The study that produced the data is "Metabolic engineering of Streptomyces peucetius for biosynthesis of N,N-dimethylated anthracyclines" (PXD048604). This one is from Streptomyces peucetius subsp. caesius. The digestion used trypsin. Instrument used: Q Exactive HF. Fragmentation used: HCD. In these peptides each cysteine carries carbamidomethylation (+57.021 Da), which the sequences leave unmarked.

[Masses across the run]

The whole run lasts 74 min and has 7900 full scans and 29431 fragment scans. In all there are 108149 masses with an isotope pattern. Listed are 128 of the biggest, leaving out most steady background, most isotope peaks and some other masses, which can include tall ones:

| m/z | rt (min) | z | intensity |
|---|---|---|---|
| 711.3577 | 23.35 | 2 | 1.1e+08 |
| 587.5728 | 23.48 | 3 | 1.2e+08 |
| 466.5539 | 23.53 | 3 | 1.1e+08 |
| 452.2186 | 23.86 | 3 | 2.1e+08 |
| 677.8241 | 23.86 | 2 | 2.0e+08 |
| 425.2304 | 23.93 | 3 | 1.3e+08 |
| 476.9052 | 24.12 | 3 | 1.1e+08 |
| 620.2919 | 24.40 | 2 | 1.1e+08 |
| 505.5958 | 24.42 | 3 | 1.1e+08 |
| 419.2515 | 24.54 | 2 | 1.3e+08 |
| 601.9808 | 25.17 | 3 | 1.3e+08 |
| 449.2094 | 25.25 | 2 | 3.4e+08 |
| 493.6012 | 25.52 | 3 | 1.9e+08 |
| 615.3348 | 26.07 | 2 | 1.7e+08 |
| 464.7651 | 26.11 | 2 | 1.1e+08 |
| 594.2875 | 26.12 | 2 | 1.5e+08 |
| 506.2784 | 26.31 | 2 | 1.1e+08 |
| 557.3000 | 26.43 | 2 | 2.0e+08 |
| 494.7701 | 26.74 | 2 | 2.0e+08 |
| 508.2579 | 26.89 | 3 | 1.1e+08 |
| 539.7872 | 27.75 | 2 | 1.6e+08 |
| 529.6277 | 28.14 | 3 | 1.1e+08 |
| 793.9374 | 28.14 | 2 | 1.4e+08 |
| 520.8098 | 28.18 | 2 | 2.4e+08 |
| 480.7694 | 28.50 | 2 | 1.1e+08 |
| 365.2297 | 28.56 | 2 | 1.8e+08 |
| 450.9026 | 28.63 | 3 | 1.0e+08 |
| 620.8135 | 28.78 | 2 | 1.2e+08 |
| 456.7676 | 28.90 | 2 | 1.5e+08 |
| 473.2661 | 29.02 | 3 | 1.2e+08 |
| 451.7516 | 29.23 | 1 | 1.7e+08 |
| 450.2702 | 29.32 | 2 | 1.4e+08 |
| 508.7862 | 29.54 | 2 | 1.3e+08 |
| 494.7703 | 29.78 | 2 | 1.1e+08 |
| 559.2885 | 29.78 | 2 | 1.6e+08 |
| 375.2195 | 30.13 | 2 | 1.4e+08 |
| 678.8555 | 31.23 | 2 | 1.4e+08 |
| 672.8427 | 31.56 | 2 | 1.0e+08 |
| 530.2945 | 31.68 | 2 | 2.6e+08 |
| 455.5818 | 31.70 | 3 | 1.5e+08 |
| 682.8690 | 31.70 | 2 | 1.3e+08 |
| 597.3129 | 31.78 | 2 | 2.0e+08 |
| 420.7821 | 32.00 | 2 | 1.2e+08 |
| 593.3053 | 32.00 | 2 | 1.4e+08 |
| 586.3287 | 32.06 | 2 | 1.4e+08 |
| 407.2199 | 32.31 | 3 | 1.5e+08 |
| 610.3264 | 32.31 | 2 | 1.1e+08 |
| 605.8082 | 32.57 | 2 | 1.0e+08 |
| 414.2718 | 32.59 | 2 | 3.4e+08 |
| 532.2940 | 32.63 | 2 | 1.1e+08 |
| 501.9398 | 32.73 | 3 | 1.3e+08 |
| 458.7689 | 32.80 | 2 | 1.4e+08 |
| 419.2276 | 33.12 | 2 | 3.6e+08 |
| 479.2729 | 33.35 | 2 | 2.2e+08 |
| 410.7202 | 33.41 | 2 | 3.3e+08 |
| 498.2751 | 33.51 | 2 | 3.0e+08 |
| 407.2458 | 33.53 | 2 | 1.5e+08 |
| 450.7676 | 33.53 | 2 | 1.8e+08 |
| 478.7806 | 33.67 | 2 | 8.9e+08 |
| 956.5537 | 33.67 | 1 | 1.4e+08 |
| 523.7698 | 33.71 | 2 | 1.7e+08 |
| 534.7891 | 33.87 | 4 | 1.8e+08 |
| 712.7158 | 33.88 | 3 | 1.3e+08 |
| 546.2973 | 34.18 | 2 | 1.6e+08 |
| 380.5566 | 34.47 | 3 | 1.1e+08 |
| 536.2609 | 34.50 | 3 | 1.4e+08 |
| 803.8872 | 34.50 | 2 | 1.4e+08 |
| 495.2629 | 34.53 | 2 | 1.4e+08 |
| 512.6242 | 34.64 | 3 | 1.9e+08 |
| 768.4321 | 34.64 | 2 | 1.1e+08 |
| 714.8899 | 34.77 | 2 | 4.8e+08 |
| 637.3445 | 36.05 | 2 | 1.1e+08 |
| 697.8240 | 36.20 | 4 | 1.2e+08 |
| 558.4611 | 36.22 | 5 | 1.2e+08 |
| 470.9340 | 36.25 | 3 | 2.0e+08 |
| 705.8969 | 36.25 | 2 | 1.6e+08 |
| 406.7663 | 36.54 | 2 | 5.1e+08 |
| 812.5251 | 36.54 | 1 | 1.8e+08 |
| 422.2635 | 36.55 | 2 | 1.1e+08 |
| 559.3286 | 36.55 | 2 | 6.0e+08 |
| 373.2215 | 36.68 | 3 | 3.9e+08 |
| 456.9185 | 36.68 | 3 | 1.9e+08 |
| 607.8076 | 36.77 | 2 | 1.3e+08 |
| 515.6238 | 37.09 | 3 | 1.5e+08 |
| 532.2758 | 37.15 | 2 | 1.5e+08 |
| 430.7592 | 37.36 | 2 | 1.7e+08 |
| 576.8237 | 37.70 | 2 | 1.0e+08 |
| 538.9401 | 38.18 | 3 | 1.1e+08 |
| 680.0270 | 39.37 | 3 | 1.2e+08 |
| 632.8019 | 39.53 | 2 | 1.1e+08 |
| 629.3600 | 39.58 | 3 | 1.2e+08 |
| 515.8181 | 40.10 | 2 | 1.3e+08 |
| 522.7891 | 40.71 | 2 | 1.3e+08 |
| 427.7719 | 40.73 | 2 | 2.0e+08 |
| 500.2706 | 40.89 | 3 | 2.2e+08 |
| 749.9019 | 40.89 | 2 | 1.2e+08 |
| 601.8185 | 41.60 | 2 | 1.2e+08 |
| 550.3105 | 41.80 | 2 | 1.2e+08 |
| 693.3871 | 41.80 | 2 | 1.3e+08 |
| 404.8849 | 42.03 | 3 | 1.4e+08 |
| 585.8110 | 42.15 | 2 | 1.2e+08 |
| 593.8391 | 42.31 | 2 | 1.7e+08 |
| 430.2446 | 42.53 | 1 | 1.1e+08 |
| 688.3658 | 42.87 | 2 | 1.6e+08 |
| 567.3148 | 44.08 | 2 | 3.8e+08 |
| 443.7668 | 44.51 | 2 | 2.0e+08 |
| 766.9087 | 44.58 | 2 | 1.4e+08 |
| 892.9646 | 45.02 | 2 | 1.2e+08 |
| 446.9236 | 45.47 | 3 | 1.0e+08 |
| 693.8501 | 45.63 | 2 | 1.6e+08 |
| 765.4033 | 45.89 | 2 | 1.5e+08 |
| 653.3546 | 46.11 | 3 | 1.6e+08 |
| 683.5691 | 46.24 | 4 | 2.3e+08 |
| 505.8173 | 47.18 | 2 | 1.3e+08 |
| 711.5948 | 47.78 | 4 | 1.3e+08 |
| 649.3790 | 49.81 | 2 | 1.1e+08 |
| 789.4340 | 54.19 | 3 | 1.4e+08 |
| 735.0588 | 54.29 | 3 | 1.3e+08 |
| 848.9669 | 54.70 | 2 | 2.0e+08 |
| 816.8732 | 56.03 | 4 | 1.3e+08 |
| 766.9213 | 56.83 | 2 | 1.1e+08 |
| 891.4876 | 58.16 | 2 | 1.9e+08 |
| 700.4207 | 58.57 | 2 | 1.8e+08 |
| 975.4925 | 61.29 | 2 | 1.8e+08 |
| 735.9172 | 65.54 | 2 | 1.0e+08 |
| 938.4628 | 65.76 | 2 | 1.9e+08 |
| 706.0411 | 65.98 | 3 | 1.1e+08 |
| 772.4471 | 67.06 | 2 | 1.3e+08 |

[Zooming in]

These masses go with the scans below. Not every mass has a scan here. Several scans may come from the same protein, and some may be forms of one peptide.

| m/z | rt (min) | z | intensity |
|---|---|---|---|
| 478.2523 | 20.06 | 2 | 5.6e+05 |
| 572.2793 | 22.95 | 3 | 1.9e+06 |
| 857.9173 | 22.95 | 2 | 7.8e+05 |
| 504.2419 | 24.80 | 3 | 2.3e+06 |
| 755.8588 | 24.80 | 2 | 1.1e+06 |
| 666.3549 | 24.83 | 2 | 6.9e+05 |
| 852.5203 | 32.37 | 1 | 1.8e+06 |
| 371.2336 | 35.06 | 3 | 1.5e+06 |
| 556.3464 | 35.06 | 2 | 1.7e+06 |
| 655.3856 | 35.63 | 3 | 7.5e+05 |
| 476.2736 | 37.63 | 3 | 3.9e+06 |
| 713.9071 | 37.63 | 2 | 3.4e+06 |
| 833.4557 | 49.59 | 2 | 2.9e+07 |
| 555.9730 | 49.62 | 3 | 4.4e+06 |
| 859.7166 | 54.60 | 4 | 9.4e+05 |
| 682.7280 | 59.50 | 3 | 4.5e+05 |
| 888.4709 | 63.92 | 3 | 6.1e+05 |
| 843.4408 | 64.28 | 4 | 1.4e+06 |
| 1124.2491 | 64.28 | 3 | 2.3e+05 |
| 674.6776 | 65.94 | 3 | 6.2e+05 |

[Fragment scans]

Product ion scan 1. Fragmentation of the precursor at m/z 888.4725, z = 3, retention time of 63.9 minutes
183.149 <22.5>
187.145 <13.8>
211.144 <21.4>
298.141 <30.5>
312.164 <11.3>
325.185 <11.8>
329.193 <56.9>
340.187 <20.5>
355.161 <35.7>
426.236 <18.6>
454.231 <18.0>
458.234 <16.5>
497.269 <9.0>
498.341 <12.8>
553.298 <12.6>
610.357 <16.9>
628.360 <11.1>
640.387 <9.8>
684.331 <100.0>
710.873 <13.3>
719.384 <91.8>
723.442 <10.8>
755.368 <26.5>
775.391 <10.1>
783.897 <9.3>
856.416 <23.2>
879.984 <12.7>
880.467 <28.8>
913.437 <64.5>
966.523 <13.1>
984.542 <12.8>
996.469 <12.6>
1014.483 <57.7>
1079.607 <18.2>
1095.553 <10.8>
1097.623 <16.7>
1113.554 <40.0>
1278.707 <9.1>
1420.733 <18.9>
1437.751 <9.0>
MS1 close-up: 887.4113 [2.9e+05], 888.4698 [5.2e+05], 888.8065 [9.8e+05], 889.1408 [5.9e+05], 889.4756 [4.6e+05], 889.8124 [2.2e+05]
Matched peaks:
183.149: int. LP-CO
187.145: a2
211.144: int. LP
298.141: int. PAE
312.164: y3-NH3
325.185: b4-H2O
329.193: y3
355.161: int. PAEG
454.231: int. PAEGV
458.234: y4
553.298: int. PAEGVV
610.357: b7-H2O
628.360: b7
684.331: y6
723.442: b8-H2O
755.368: y7
783.897: y16(2+)
856.416: y8
913.437: y9
966.523: b11-H2O
984.542: b11
996.469: y10-H2O
1014.483: y10
1079.607: b12-H2O
1095.553: y11-H2O
1097.623: b12
1113.554: y11
Peptide: TLAGLTALADGLPAEGVVTGTAPEEPGR (probable, 90%)

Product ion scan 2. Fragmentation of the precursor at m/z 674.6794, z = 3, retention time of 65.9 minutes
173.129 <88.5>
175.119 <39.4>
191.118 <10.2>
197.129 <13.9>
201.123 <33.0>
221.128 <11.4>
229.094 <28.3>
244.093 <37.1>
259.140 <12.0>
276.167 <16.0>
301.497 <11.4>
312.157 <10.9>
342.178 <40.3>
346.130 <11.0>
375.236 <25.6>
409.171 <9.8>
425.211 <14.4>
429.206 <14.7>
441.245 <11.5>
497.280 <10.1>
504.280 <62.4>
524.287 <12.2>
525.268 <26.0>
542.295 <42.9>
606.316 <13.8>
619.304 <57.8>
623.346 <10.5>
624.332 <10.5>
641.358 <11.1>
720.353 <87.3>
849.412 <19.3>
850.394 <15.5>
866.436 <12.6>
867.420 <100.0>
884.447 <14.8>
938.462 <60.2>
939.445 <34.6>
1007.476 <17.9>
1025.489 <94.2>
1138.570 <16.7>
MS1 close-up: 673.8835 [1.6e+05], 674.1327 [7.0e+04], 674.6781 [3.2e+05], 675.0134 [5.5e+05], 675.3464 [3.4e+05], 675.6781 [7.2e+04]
Matched peaks:
173.129: a2
175.119: y1
201.123: b2
229.094: int. NN
244.093: int. DQ
259.140: y2-NH3
276.167: y2
342.178: int. NNL
375.236: y3
425.211: y7-H2O(2+)
429.206: b4
441.245: int. VNNL
504.280: y4
524.287: b5-H2O
525.268: b5-NH3
542.295: b5
619.304: y5
623.346: b6-H2O
624.332: b6-NH3
641.358: b6
720.353: y6
849.412: y7-H2O
850.394: y7-NH3
866.436: b8-H2O
867.420: y7
884.447: b8
938.462: y8
1007.476: y9-H2O
1025.489: y9
1138.570: y10
Peptide: TVNNLVDQLSAFTDEVTR (secure, 99%)

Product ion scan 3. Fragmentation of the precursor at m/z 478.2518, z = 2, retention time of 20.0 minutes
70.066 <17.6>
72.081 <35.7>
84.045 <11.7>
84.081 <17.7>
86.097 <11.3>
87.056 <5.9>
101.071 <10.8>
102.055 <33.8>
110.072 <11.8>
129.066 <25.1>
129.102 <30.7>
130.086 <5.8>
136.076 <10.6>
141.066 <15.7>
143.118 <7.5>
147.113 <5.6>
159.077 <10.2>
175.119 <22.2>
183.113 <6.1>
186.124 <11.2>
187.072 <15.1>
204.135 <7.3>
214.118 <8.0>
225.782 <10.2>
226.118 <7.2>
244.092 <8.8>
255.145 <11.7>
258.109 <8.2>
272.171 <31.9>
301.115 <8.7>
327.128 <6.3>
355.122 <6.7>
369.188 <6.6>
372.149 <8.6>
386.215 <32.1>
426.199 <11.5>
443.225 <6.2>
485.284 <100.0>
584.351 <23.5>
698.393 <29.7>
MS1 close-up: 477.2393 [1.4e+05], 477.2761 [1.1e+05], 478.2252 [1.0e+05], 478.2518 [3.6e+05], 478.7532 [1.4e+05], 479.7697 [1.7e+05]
Matched peaks:
70.066: immonium P
72.081: immonium V
84.045: immonium E-H2O
87.056: immonium N
101.071: a2
102.055: immonium E
129.066: b2
159.077: int. GE-CO
175.119: y1
186.124: int. NV-CO
187.072: int. GE
214.118: int. NV
244.092: int. EN
255.145: y2-NH3
258.109: b3
272.171: y2
301.115: int. GEN
355.122: b4-NH3
369.188: y3-NH3
372.149: b4
386.215: y3
485.284: y4
584.351: y5
698.393: y6
Peptide: AGENVVNPR (secure, 99%)

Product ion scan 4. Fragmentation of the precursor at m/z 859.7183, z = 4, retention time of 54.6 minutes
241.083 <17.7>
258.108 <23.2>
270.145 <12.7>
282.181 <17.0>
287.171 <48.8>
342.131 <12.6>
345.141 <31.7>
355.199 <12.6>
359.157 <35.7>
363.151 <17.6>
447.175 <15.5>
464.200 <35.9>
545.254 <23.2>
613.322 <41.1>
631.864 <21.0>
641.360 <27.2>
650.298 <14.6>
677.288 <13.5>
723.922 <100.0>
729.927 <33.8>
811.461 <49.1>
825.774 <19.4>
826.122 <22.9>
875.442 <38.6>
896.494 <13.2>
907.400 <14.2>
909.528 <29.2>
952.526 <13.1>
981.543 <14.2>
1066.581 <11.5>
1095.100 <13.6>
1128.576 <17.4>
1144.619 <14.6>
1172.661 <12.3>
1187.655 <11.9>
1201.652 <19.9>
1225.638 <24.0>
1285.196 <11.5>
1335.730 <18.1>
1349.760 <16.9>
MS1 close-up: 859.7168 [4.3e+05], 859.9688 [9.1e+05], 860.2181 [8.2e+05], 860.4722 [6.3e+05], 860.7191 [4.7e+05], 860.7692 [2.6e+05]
Matched peaks:
258.108: int. QE
270.145: b3-NH3
282.181: int. LPA
287.171: b3
345.141: y3-H2O
355.199: int. PSGL
359.157: int. TQE
363.151: y3
447.175: y4-NH3
464.200: y4
545.254: y5-H2O
631.864: b13(2+)
641.360: b7
650.298: y6
729.927: b15(2+)
811.461: b16(2+)
825.774: b24(3+)
896.494: b26(3+)
909.528: b18(2+)
1066.581: b11
1128.576: y21-NH3(2+)
1335.730: b26-NH3(2+)
Peptide: TGKPSGLPATRPVPVYPVKIEGDDVLVSVTQES (probable, 90%)

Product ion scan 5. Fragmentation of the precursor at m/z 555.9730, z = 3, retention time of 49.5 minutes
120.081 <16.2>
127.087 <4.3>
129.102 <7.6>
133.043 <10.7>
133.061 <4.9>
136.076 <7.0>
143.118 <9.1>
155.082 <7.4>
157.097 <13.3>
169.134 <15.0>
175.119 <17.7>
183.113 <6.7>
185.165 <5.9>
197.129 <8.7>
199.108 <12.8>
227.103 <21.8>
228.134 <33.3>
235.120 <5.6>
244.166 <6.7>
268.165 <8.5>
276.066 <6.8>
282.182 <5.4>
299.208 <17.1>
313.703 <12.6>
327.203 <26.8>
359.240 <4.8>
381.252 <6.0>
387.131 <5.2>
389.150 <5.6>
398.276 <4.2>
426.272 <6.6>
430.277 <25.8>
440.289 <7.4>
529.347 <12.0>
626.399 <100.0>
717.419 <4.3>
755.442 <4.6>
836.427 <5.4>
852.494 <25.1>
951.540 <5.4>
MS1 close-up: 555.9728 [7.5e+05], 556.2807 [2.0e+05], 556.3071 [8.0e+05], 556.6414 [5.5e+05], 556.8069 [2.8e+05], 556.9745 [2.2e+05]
Matched peaks:
129.102: a2
133.043: immonium C(cam)
157.097: b2
169.134: int. PV-CO
175.119: y1
197.129: int. PV
199.108: int. PE-CO
227.103: int. PE
228.134: b3
268.165: int. PVA
276.066: int. DC
299.208: a4
313.703: y6(2+)
327.203: b4
359.240: y3
381.252: int. PVAL
387.131: int. CPE
389.150: int. LDC
398.276: a5
426.272: b5
430.277: y4
529.347: y5
626.399: y6
755.442: y7
852.494: y8
Peptide: VGAVVLDCPEPVALAR (secure, 99%)

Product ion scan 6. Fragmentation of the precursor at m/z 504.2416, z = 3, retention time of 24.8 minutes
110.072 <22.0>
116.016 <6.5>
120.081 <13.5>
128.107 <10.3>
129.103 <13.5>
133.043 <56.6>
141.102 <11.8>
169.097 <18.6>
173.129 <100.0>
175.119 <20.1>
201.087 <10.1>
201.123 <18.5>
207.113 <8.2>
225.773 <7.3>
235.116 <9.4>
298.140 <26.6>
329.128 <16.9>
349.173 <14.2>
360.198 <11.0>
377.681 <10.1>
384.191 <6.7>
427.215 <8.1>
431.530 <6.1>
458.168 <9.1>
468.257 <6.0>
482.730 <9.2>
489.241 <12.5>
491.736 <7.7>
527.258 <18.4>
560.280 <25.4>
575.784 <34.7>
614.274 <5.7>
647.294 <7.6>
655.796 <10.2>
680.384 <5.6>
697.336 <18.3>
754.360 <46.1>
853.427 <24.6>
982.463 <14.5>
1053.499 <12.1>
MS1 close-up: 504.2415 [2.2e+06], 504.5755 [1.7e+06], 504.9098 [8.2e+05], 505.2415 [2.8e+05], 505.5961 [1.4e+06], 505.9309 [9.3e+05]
Matched peaks:
110.072: immonium H
133.043: immonium C(cam)
141.102: int. PA-CO
169.097: int. PA
173.129: a2
175.119: y1
201.087: int. AE
201.123: b2
298.140: int. PAE
329.128: int. CPA
349.173: y6(2+)
360.198: y3
377.681: y7(2+)
384.191: y11(3+)
427.215: y8(2+)
458.168: int. CPAE
482.730: y9-H2O(2+)
489.241: y4
491.736: y9(2+)
527.258: y10(2+)
560.280: y5
575.784: y11(2+)
647.294: y12-NH3(2+)
655.796: y12(2+)
697.336: y6
754.360: y7
853.427: y8
982.463: y9
1053.499: y10
Peptide: SICPAEVGHAEQGR (secure, 99%)

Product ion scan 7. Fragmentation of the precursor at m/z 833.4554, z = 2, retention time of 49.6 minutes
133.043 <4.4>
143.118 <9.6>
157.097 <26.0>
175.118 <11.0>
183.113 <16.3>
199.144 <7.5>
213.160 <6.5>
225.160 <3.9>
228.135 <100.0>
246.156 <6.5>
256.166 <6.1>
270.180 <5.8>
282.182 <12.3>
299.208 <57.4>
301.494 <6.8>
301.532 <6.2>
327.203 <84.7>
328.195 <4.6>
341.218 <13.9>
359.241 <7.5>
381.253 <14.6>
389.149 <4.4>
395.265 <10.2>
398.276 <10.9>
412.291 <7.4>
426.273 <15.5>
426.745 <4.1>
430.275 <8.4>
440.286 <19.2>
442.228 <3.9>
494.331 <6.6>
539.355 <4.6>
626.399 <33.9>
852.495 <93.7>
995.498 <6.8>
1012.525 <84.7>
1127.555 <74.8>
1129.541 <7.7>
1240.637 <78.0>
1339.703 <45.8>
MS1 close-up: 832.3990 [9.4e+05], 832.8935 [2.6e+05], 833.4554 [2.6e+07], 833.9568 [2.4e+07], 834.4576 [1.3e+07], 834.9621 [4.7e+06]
The same neutral mass as scan 5, at another charge and at about the same time. Recurring here: that scan's b3, b4, b5, y1, y3, y4, y6 and y8.
Matched peaks:
133.043: immonium C(cam)
157.097: b2
175.118: y1
199.144: int. VV
213.160: int. VL
228.135: b3
246.156: y2
256.166: int. ALA
270.180: int. AVV
299.208: a4
327.203: b4
359.241: y3
381.253: int. PVAL
389.149: int. LDC
398.276: a5
426.273: b5
430.275: y4
539.355: b6
626.399: y6
852.495: y8
995.498: y9-NH3
1012.525: y9
1127.555: y10
1240.637: y11
1339.703: y12
Peptide: VGAVVLDCPEPVALAR (secure, 99%)

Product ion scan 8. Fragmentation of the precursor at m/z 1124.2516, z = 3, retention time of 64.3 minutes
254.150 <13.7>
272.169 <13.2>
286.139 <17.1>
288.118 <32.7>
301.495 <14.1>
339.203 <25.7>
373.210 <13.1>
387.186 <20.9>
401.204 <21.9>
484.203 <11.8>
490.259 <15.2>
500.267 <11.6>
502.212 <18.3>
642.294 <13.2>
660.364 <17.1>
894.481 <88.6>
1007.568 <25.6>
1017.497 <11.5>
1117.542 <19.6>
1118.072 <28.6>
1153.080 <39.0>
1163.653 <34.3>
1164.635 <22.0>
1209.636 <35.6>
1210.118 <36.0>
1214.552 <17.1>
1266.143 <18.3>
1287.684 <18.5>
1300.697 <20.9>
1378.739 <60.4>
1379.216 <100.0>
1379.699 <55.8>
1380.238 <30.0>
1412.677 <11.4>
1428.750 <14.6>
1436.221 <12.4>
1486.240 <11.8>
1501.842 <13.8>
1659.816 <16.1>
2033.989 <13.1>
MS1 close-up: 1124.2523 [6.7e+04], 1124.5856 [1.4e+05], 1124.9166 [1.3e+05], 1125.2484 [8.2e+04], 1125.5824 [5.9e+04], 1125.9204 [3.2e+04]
Matched peaks:
254.150: b3-H2O
286.139: int. GEV
288.118: int. TGE
339.203: int. PQL
387.186: int. TGEV
401.204: b4
490.259: y4
500.267: b5
660.364: y6
894.481: y8
1007.568: y9
1017.497: y18(2+)
1117.542: y20(2+)
1153.080: y21(2+)
1163.653: y11
1209.636: y22(2+)
1266.143: y23(2+)
1300.697: y12
1378.739: y25(2+)
1428.750: y13
1436.221: y26(2+)
1659.816: y15
2033.989: y18
Peptide: ITGEVDPQLLATVTSWCAQHGVLPHGISVER (secure, 99%)

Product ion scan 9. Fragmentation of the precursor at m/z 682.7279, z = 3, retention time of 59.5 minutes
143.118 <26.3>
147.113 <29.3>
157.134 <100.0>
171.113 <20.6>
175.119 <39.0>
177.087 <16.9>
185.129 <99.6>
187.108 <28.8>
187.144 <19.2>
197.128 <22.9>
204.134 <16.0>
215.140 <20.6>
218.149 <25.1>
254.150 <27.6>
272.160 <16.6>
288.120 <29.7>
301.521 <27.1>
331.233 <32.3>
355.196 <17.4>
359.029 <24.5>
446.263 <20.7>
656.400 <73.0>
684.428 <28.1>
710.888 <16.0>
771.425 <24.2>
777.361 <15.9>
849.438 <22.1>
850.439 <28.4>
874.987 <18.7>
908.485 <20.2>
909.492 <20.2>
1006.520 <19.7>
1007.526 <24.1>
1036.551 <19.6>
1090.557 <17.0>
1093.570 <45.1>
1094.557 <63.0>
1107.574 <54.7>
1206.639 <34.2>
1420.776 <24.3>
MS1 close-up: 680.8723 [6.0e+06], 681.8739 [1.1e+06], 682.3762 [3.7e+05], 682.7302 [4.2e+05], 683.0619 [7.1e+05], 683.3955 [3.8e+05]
Matched peaks:
143.118: int. LG-CO
147.113: y1
157.134: a2
171.113: int. LG
185.129: b2
187.144: int. IT-CO
197.128: int. IT-H2O
215.140: int. IT
218.149: y2
254.150: int. LGT-H2O
272.160: int. LGT
331.233: y3
446.263: y4
656.400: y6
710.888: y13(2+)
771.425: y7
874.987: y17(2+)
908.485: y8
909.492: y8 iso1
1036.551: y9
1090.557: y10-NH3
1107.574: y10
1206.639: y11
1420.776: y13
Peptide: LALGTGITLVAQHDPIDLAK (secure, 99%)

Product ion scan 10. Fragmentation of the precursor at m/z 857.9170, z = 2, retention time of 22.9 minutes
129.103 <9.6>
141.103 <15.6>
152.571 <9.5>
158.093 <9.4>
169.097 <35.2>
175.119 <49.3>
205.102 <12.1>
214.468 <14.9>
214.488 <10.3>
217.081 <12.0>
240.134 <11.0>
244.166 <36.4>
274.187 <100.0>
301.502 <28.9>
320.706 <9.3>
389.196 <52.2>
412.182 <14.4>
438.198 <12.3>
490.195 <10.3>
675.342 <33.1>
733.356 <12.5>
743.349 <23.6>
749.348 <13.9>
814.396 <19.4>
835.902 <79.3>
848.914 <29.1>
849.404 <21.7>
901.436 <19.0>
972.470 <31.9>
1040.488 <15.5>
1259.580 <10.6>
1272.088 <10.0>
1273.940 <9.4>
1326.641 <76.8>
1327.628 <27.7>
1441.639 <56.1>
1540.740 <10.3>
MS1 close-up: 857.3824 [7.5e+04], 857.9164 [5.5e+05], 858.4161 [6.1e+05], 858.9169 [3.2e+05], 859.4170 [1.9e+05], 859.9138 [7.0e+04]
Matched peaks:
141.103: int. PA-CO
158.093: y1-NH3
169.097: int. PA
175.119: y1
205.102: a2
274.187: y2
389.196: b3
675.342: y7
733.356: y15-NH3(2+)
743.349: b7
814.396: b8
848.914: precursor-H2O(2+)
849.404: precursor-NH3(2+)
901.436: y9
972.470: y10
1040.488: b10
1326.641: y14
1441.639: b15
Peptide: TMRPAGEAPEGASGEVR (probable, 90%)

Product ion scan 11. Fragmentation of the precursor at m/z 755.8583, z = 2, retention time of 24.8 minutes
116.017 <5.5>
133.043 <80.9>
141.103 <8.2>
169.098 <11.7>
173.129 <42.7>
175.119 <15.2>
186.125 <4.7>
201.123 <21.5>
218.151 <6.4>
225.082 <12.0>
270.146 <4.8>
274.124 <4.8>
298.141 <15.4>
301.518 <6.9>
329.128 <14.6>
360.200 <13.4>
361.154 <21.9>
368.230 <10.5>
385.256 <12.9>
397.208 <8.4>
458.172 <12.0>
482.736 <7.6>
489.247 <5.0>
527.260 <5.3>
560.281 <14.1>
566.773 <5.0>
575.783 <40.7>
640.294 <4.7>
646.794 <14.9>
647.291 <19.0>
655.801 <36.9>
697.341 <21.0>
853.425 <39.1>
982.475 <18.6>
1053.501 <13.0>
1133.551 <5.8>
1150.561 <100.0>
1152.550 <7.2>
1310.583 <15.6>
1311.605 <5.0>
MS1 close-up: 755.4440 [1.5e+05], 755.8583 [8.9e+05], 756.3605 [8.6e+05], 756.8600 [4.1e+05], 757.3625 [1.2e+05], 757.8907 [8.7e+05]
The same neutral mass as scan 6, in a different charge state and at about the same time. The peaks in common include that scan's y5, y6, y8, y9, y10, y10(2+), y11(2+) and y12(2+).
Matched peaks:
133.043: immonium C(cam)
141.103: int. PA-CO
169.098: int. PA
173.129: a2
175.119: y1
201.123: b2
274.124: int. IC
298.141: int. PAE
329.128: int. CPA
360.200: y3
361.154: b3
397.208: int. PAEV
458.172: int. CPAE
482.736: y9-H2O(2+)
489.247: y4
527.260: y10(2+)
560.281: y5
566.773: y11-H2O(2+)
575.783: y11(2+)
640.294: b12(2+)
646.794: y12-H2O(2+)
647.291: y12-NH3(2+)
655.801: y12(2+)
697.341: y6
853.425: y8
982.475: y9
1053.501: y10
1133.551: y11-NH3
1150.561: y11
1310.583: y12
Peptide: SICPAEVGHAEQGR (secure, 99%)

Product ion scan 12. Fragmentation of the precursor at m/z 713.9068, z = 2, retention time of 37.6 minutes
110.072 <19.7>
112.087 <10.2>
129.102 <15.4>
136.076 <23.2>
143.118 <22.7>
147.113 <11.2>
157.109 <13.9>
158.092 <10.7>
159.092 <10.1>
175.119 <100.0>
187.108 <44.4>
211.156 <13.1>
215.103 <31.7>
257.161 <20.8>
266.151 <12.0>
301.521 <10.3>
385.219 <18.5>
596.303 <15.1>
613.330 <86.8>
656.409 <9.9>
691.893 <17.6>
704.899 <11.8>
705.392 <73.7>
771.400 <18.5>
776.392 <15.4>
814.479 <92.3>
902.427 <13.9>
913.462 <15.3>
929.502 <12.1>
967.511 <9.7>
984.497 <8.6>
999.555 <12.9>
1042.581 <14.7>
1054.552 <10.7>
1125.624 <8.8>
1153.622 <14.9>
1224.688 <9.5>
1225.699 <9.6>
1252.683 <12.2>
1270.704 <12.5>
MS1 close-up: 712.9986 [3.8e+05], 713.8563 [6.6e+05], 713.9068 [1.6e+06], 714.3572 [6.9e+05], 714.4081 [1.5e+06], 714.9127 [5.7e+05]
Matched peaks:
112.087: immonium R-NH3
157.109: y1-H2O
158.092: y1-NH3
175.119: y1
187.108: int. VS
257.161: y2-NH3
385.219: b3
596.303: b5-NH3
613.330: b5
656.409: y6
704.899: precursor-H2O(2+)
705.392: precursor-NH3(2+)
771.400: b7
814.479: y8
929.502: y9
967.511: b9
1042.581: y10
1054.552: b10
1125.624: a11
1153.622: b11
1224.688: a12
1225.699: a12 iso1
1252.683: b12
1270.704: y12
Peptide: RVELDGTPVSVVR (secure, 99%)

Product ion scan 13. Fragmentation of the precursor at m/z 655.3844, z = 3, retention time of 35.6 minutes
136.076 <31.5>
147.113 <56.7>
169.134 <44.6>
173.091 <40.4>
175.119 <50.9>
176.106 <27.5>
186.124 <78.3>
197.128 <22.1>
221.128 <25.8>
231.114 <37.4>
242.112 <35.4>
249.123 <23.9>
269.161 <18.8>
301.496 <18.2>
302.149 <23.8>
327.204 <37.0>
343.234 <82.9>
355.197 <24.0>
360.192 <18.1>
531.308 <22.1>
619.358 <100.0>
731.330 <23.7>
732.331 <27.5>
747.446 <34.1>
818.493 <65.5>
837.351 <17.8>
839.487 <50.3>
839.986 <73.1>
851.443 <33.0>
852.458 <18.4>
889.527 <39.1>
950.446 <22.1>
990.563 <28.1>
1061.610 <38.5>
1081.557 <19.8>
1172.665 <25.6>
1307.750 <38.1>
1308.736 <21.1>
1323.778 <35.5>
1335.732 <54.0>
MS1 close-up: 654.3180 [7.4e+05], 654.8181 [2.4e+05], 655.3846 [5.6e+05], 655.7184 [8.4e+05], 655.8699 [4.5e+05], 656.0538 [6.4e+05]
Matched peaks:
136.076: immonium Y
147.113: y1
242.112: int. PSG
269.161: b3-H2O
343.234: y3
355.197: int. PSGL
360.192: int. PVY
747.446: y14(2+)
839.487: y16(2+)
839.986: y16(2+) iso1
1323.778: y12
Peptide: TGKPSGLPATRPVPVYPVK (probable, 90%)
Apparently also in the isolation window: FTATAAKPSFIR (2+, m/z 655.37): y1 175.119, b2 249.123, y5 619.358, y7 818.493, y8 889.527, y10 1061.610

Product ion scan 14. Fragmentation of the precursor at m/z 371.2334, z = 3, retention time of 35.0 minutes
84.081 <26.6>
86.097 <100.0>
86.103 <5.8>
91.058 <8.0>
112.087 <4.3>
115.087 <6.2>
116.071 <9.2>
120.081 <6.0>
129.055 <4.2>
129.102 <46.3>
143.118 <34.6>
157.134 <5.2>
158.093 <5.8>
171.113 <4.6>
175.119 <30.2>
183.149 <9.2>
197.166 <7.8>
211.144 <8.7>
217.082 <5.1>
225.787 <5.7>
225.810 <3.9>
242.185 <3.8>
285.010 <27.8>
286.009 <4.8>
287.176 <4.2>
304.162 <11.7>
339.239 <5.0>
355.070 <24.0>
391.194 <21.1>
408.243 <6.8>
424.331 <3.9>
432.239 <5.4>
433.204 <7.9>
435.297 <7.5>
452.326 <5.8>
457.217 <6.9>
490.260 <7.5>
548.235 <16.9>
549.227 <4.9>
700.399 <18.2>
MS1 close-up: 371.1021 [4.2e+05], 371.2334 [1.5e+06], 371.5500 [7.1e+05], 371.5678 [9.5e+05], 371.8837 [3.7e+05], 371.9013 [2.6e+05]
Matched peaks:
84.081: immonium K-NH3
86.097: immonium L/I
112.087: immonium R-NH3
143.118: a2
158.093: y1-NH3
171.113: b2
175.119: y1
183.149: int. PL-CO
211.144: int. PL
217.082: int. SE
242.185: int. IK
304.162: y2
339.239: int. IKP
391.194: y3
452.326: int. LIKP
490.260: y4
700.399: y6
Peptide: GLIKPLVSER (secure, 99%)

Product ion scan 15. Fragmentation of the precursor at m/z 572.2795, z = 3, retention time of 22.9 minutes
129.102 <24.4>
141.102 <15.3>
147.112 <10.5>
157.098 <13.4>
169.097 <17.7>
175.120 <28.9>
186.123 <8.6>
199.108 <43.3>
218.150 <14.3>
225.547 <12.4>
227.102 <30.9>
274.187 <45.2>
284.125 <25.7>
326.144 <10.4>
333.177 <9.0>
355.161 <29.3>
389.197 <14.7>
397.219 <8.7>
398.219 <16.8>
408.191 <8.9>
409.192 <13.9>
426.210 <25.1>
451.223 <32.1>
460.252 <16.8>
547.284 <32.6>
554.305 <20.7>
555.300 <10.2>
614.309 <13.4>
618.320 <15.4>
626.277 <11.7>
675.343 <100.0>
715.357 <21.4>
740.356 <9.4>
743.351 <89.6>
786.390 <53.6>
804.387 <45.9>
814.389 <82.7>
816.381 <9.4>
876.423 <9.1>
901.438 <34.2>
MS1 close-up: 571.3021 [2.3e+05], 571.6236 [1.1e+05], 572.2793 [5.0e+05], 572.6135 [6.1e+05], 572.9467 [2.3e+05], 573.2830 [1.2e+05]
The same neutral mass as scan 10, at another charge and at about the same time. Recurring here: that scan's b3, b7, b8, y1, y2, y7 and y9.
Matched peaks:
141.102: int. PA-CO
169.097: int. PA
175.120: y1
199.108: int. PE-CO
227.102: int. PE
274.187: y2
284.125: int. PEG
355.161: int. PAGE
389.197: b3
451.223: y9(2+)
460.252: y4
547.284: y5
614.309: b6
618.320: y6
675.343: y7
715.357: a7
743.351: b7
786.390: a8
804.387: y8
814.389: b8
901.438: y9
Peptide: TMRPAGEAPEGASGEVR (secure, 99%)

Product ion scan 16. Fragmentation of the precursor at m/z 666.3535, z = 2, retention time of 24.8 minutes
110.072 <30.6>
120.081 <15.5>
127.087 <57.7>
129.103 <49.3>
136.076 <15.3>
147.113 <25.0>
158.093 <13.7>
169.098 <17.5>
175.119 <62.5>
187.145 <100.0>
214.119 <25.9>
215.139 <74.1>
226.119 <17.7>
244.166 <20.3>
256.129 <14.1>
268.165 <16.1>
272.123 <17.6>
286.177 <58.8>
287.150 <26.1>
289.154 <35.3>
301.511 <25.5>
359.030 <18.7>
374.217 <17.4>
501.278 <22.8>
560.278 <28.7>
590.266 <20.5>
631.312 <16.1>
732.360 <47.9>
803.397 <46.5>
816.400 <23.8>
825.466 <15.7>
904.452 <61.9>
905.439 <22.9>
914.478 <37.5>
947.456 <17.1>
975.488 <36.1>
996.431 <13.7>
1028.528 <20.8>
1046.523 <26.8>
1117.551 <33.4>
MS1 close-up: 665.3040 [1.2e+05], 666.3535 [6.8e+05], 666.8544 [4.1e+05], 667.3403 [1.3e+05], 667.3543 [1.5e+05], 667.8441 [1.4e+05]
Matched peaks: none
Peptide: not identified

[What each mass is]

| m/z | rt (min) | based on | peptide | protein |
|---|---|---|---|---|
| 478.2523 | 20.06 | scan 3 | AGENVVNPR | - |
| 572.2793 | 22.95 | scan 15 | TMRPAGEAPEGASGEVR | - |
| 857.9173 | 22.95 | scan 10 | TMRPAGEAPEGASGEVR | - |
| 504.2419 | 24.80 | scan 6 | SICPAEVGHAEQGR | - |
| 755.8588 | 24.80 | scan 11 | SICPAEVGHAEQGR | - |
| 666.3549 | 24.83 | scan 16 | unlabelled | - |
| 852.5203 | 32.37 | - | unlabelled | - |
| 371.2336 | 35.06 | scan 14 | GLIKPLVSER | - |
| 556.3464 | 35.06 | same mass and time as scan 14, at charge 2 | GLIKPLVSER | - |
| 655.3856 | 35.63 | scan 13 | TGKPSGLPATRPVPVYPVK | Non-heme iron oxygenase ferredoxin subunit (A0ABY6I418) |
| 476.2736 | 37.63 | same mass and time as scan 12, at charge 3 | RVELDGTPVSVVR | Non-heme iron oxygenase ferredoxin subunit (A0ABY6I418) |
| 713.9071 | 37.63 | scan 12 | RVELDGTPVSVVR | Non-heme iron oxygenase ferredoxin subunit (A0ABY6I418) |
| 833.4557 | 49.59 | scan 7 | VGAVVLDCPEPVALAR | - |
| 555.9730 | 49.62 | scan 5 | VGAVVLDCPEPVALAR | - |
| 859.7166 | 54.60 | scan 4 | TGKPSGLPATRPVPVYPVKIEGDDVLVSVTQES | Non-heme iron oxygenase ferredoxin subunit (A0ABY6I418) |
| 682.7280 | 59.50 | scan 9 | LALGTGITLVAQHDPIDLAK | - |
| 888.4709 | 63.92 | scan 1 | TLAGLTALADGLPAEGVVTGTAPEEPGR | - |
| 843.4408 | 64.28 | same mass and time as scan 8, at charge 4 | ITGEVDPQLLATVTSWCAQHGVLPHGISVER | - |
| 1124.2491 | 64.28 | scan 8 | ITGEVDPQLLATVTSWCAQHGVLPHGISVER | - |
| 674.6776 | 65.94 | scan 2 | TVNNLVDQLSAFTDEVTR | - |

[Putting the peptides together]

- Scans 4, 12 and 13: 3 peptides of Non-heme iron oxygenase ferredoxin subunit (OGH68_08315, A0ABY6I418). These scans cover residues 19-31 and 73-105 of its 105 residues.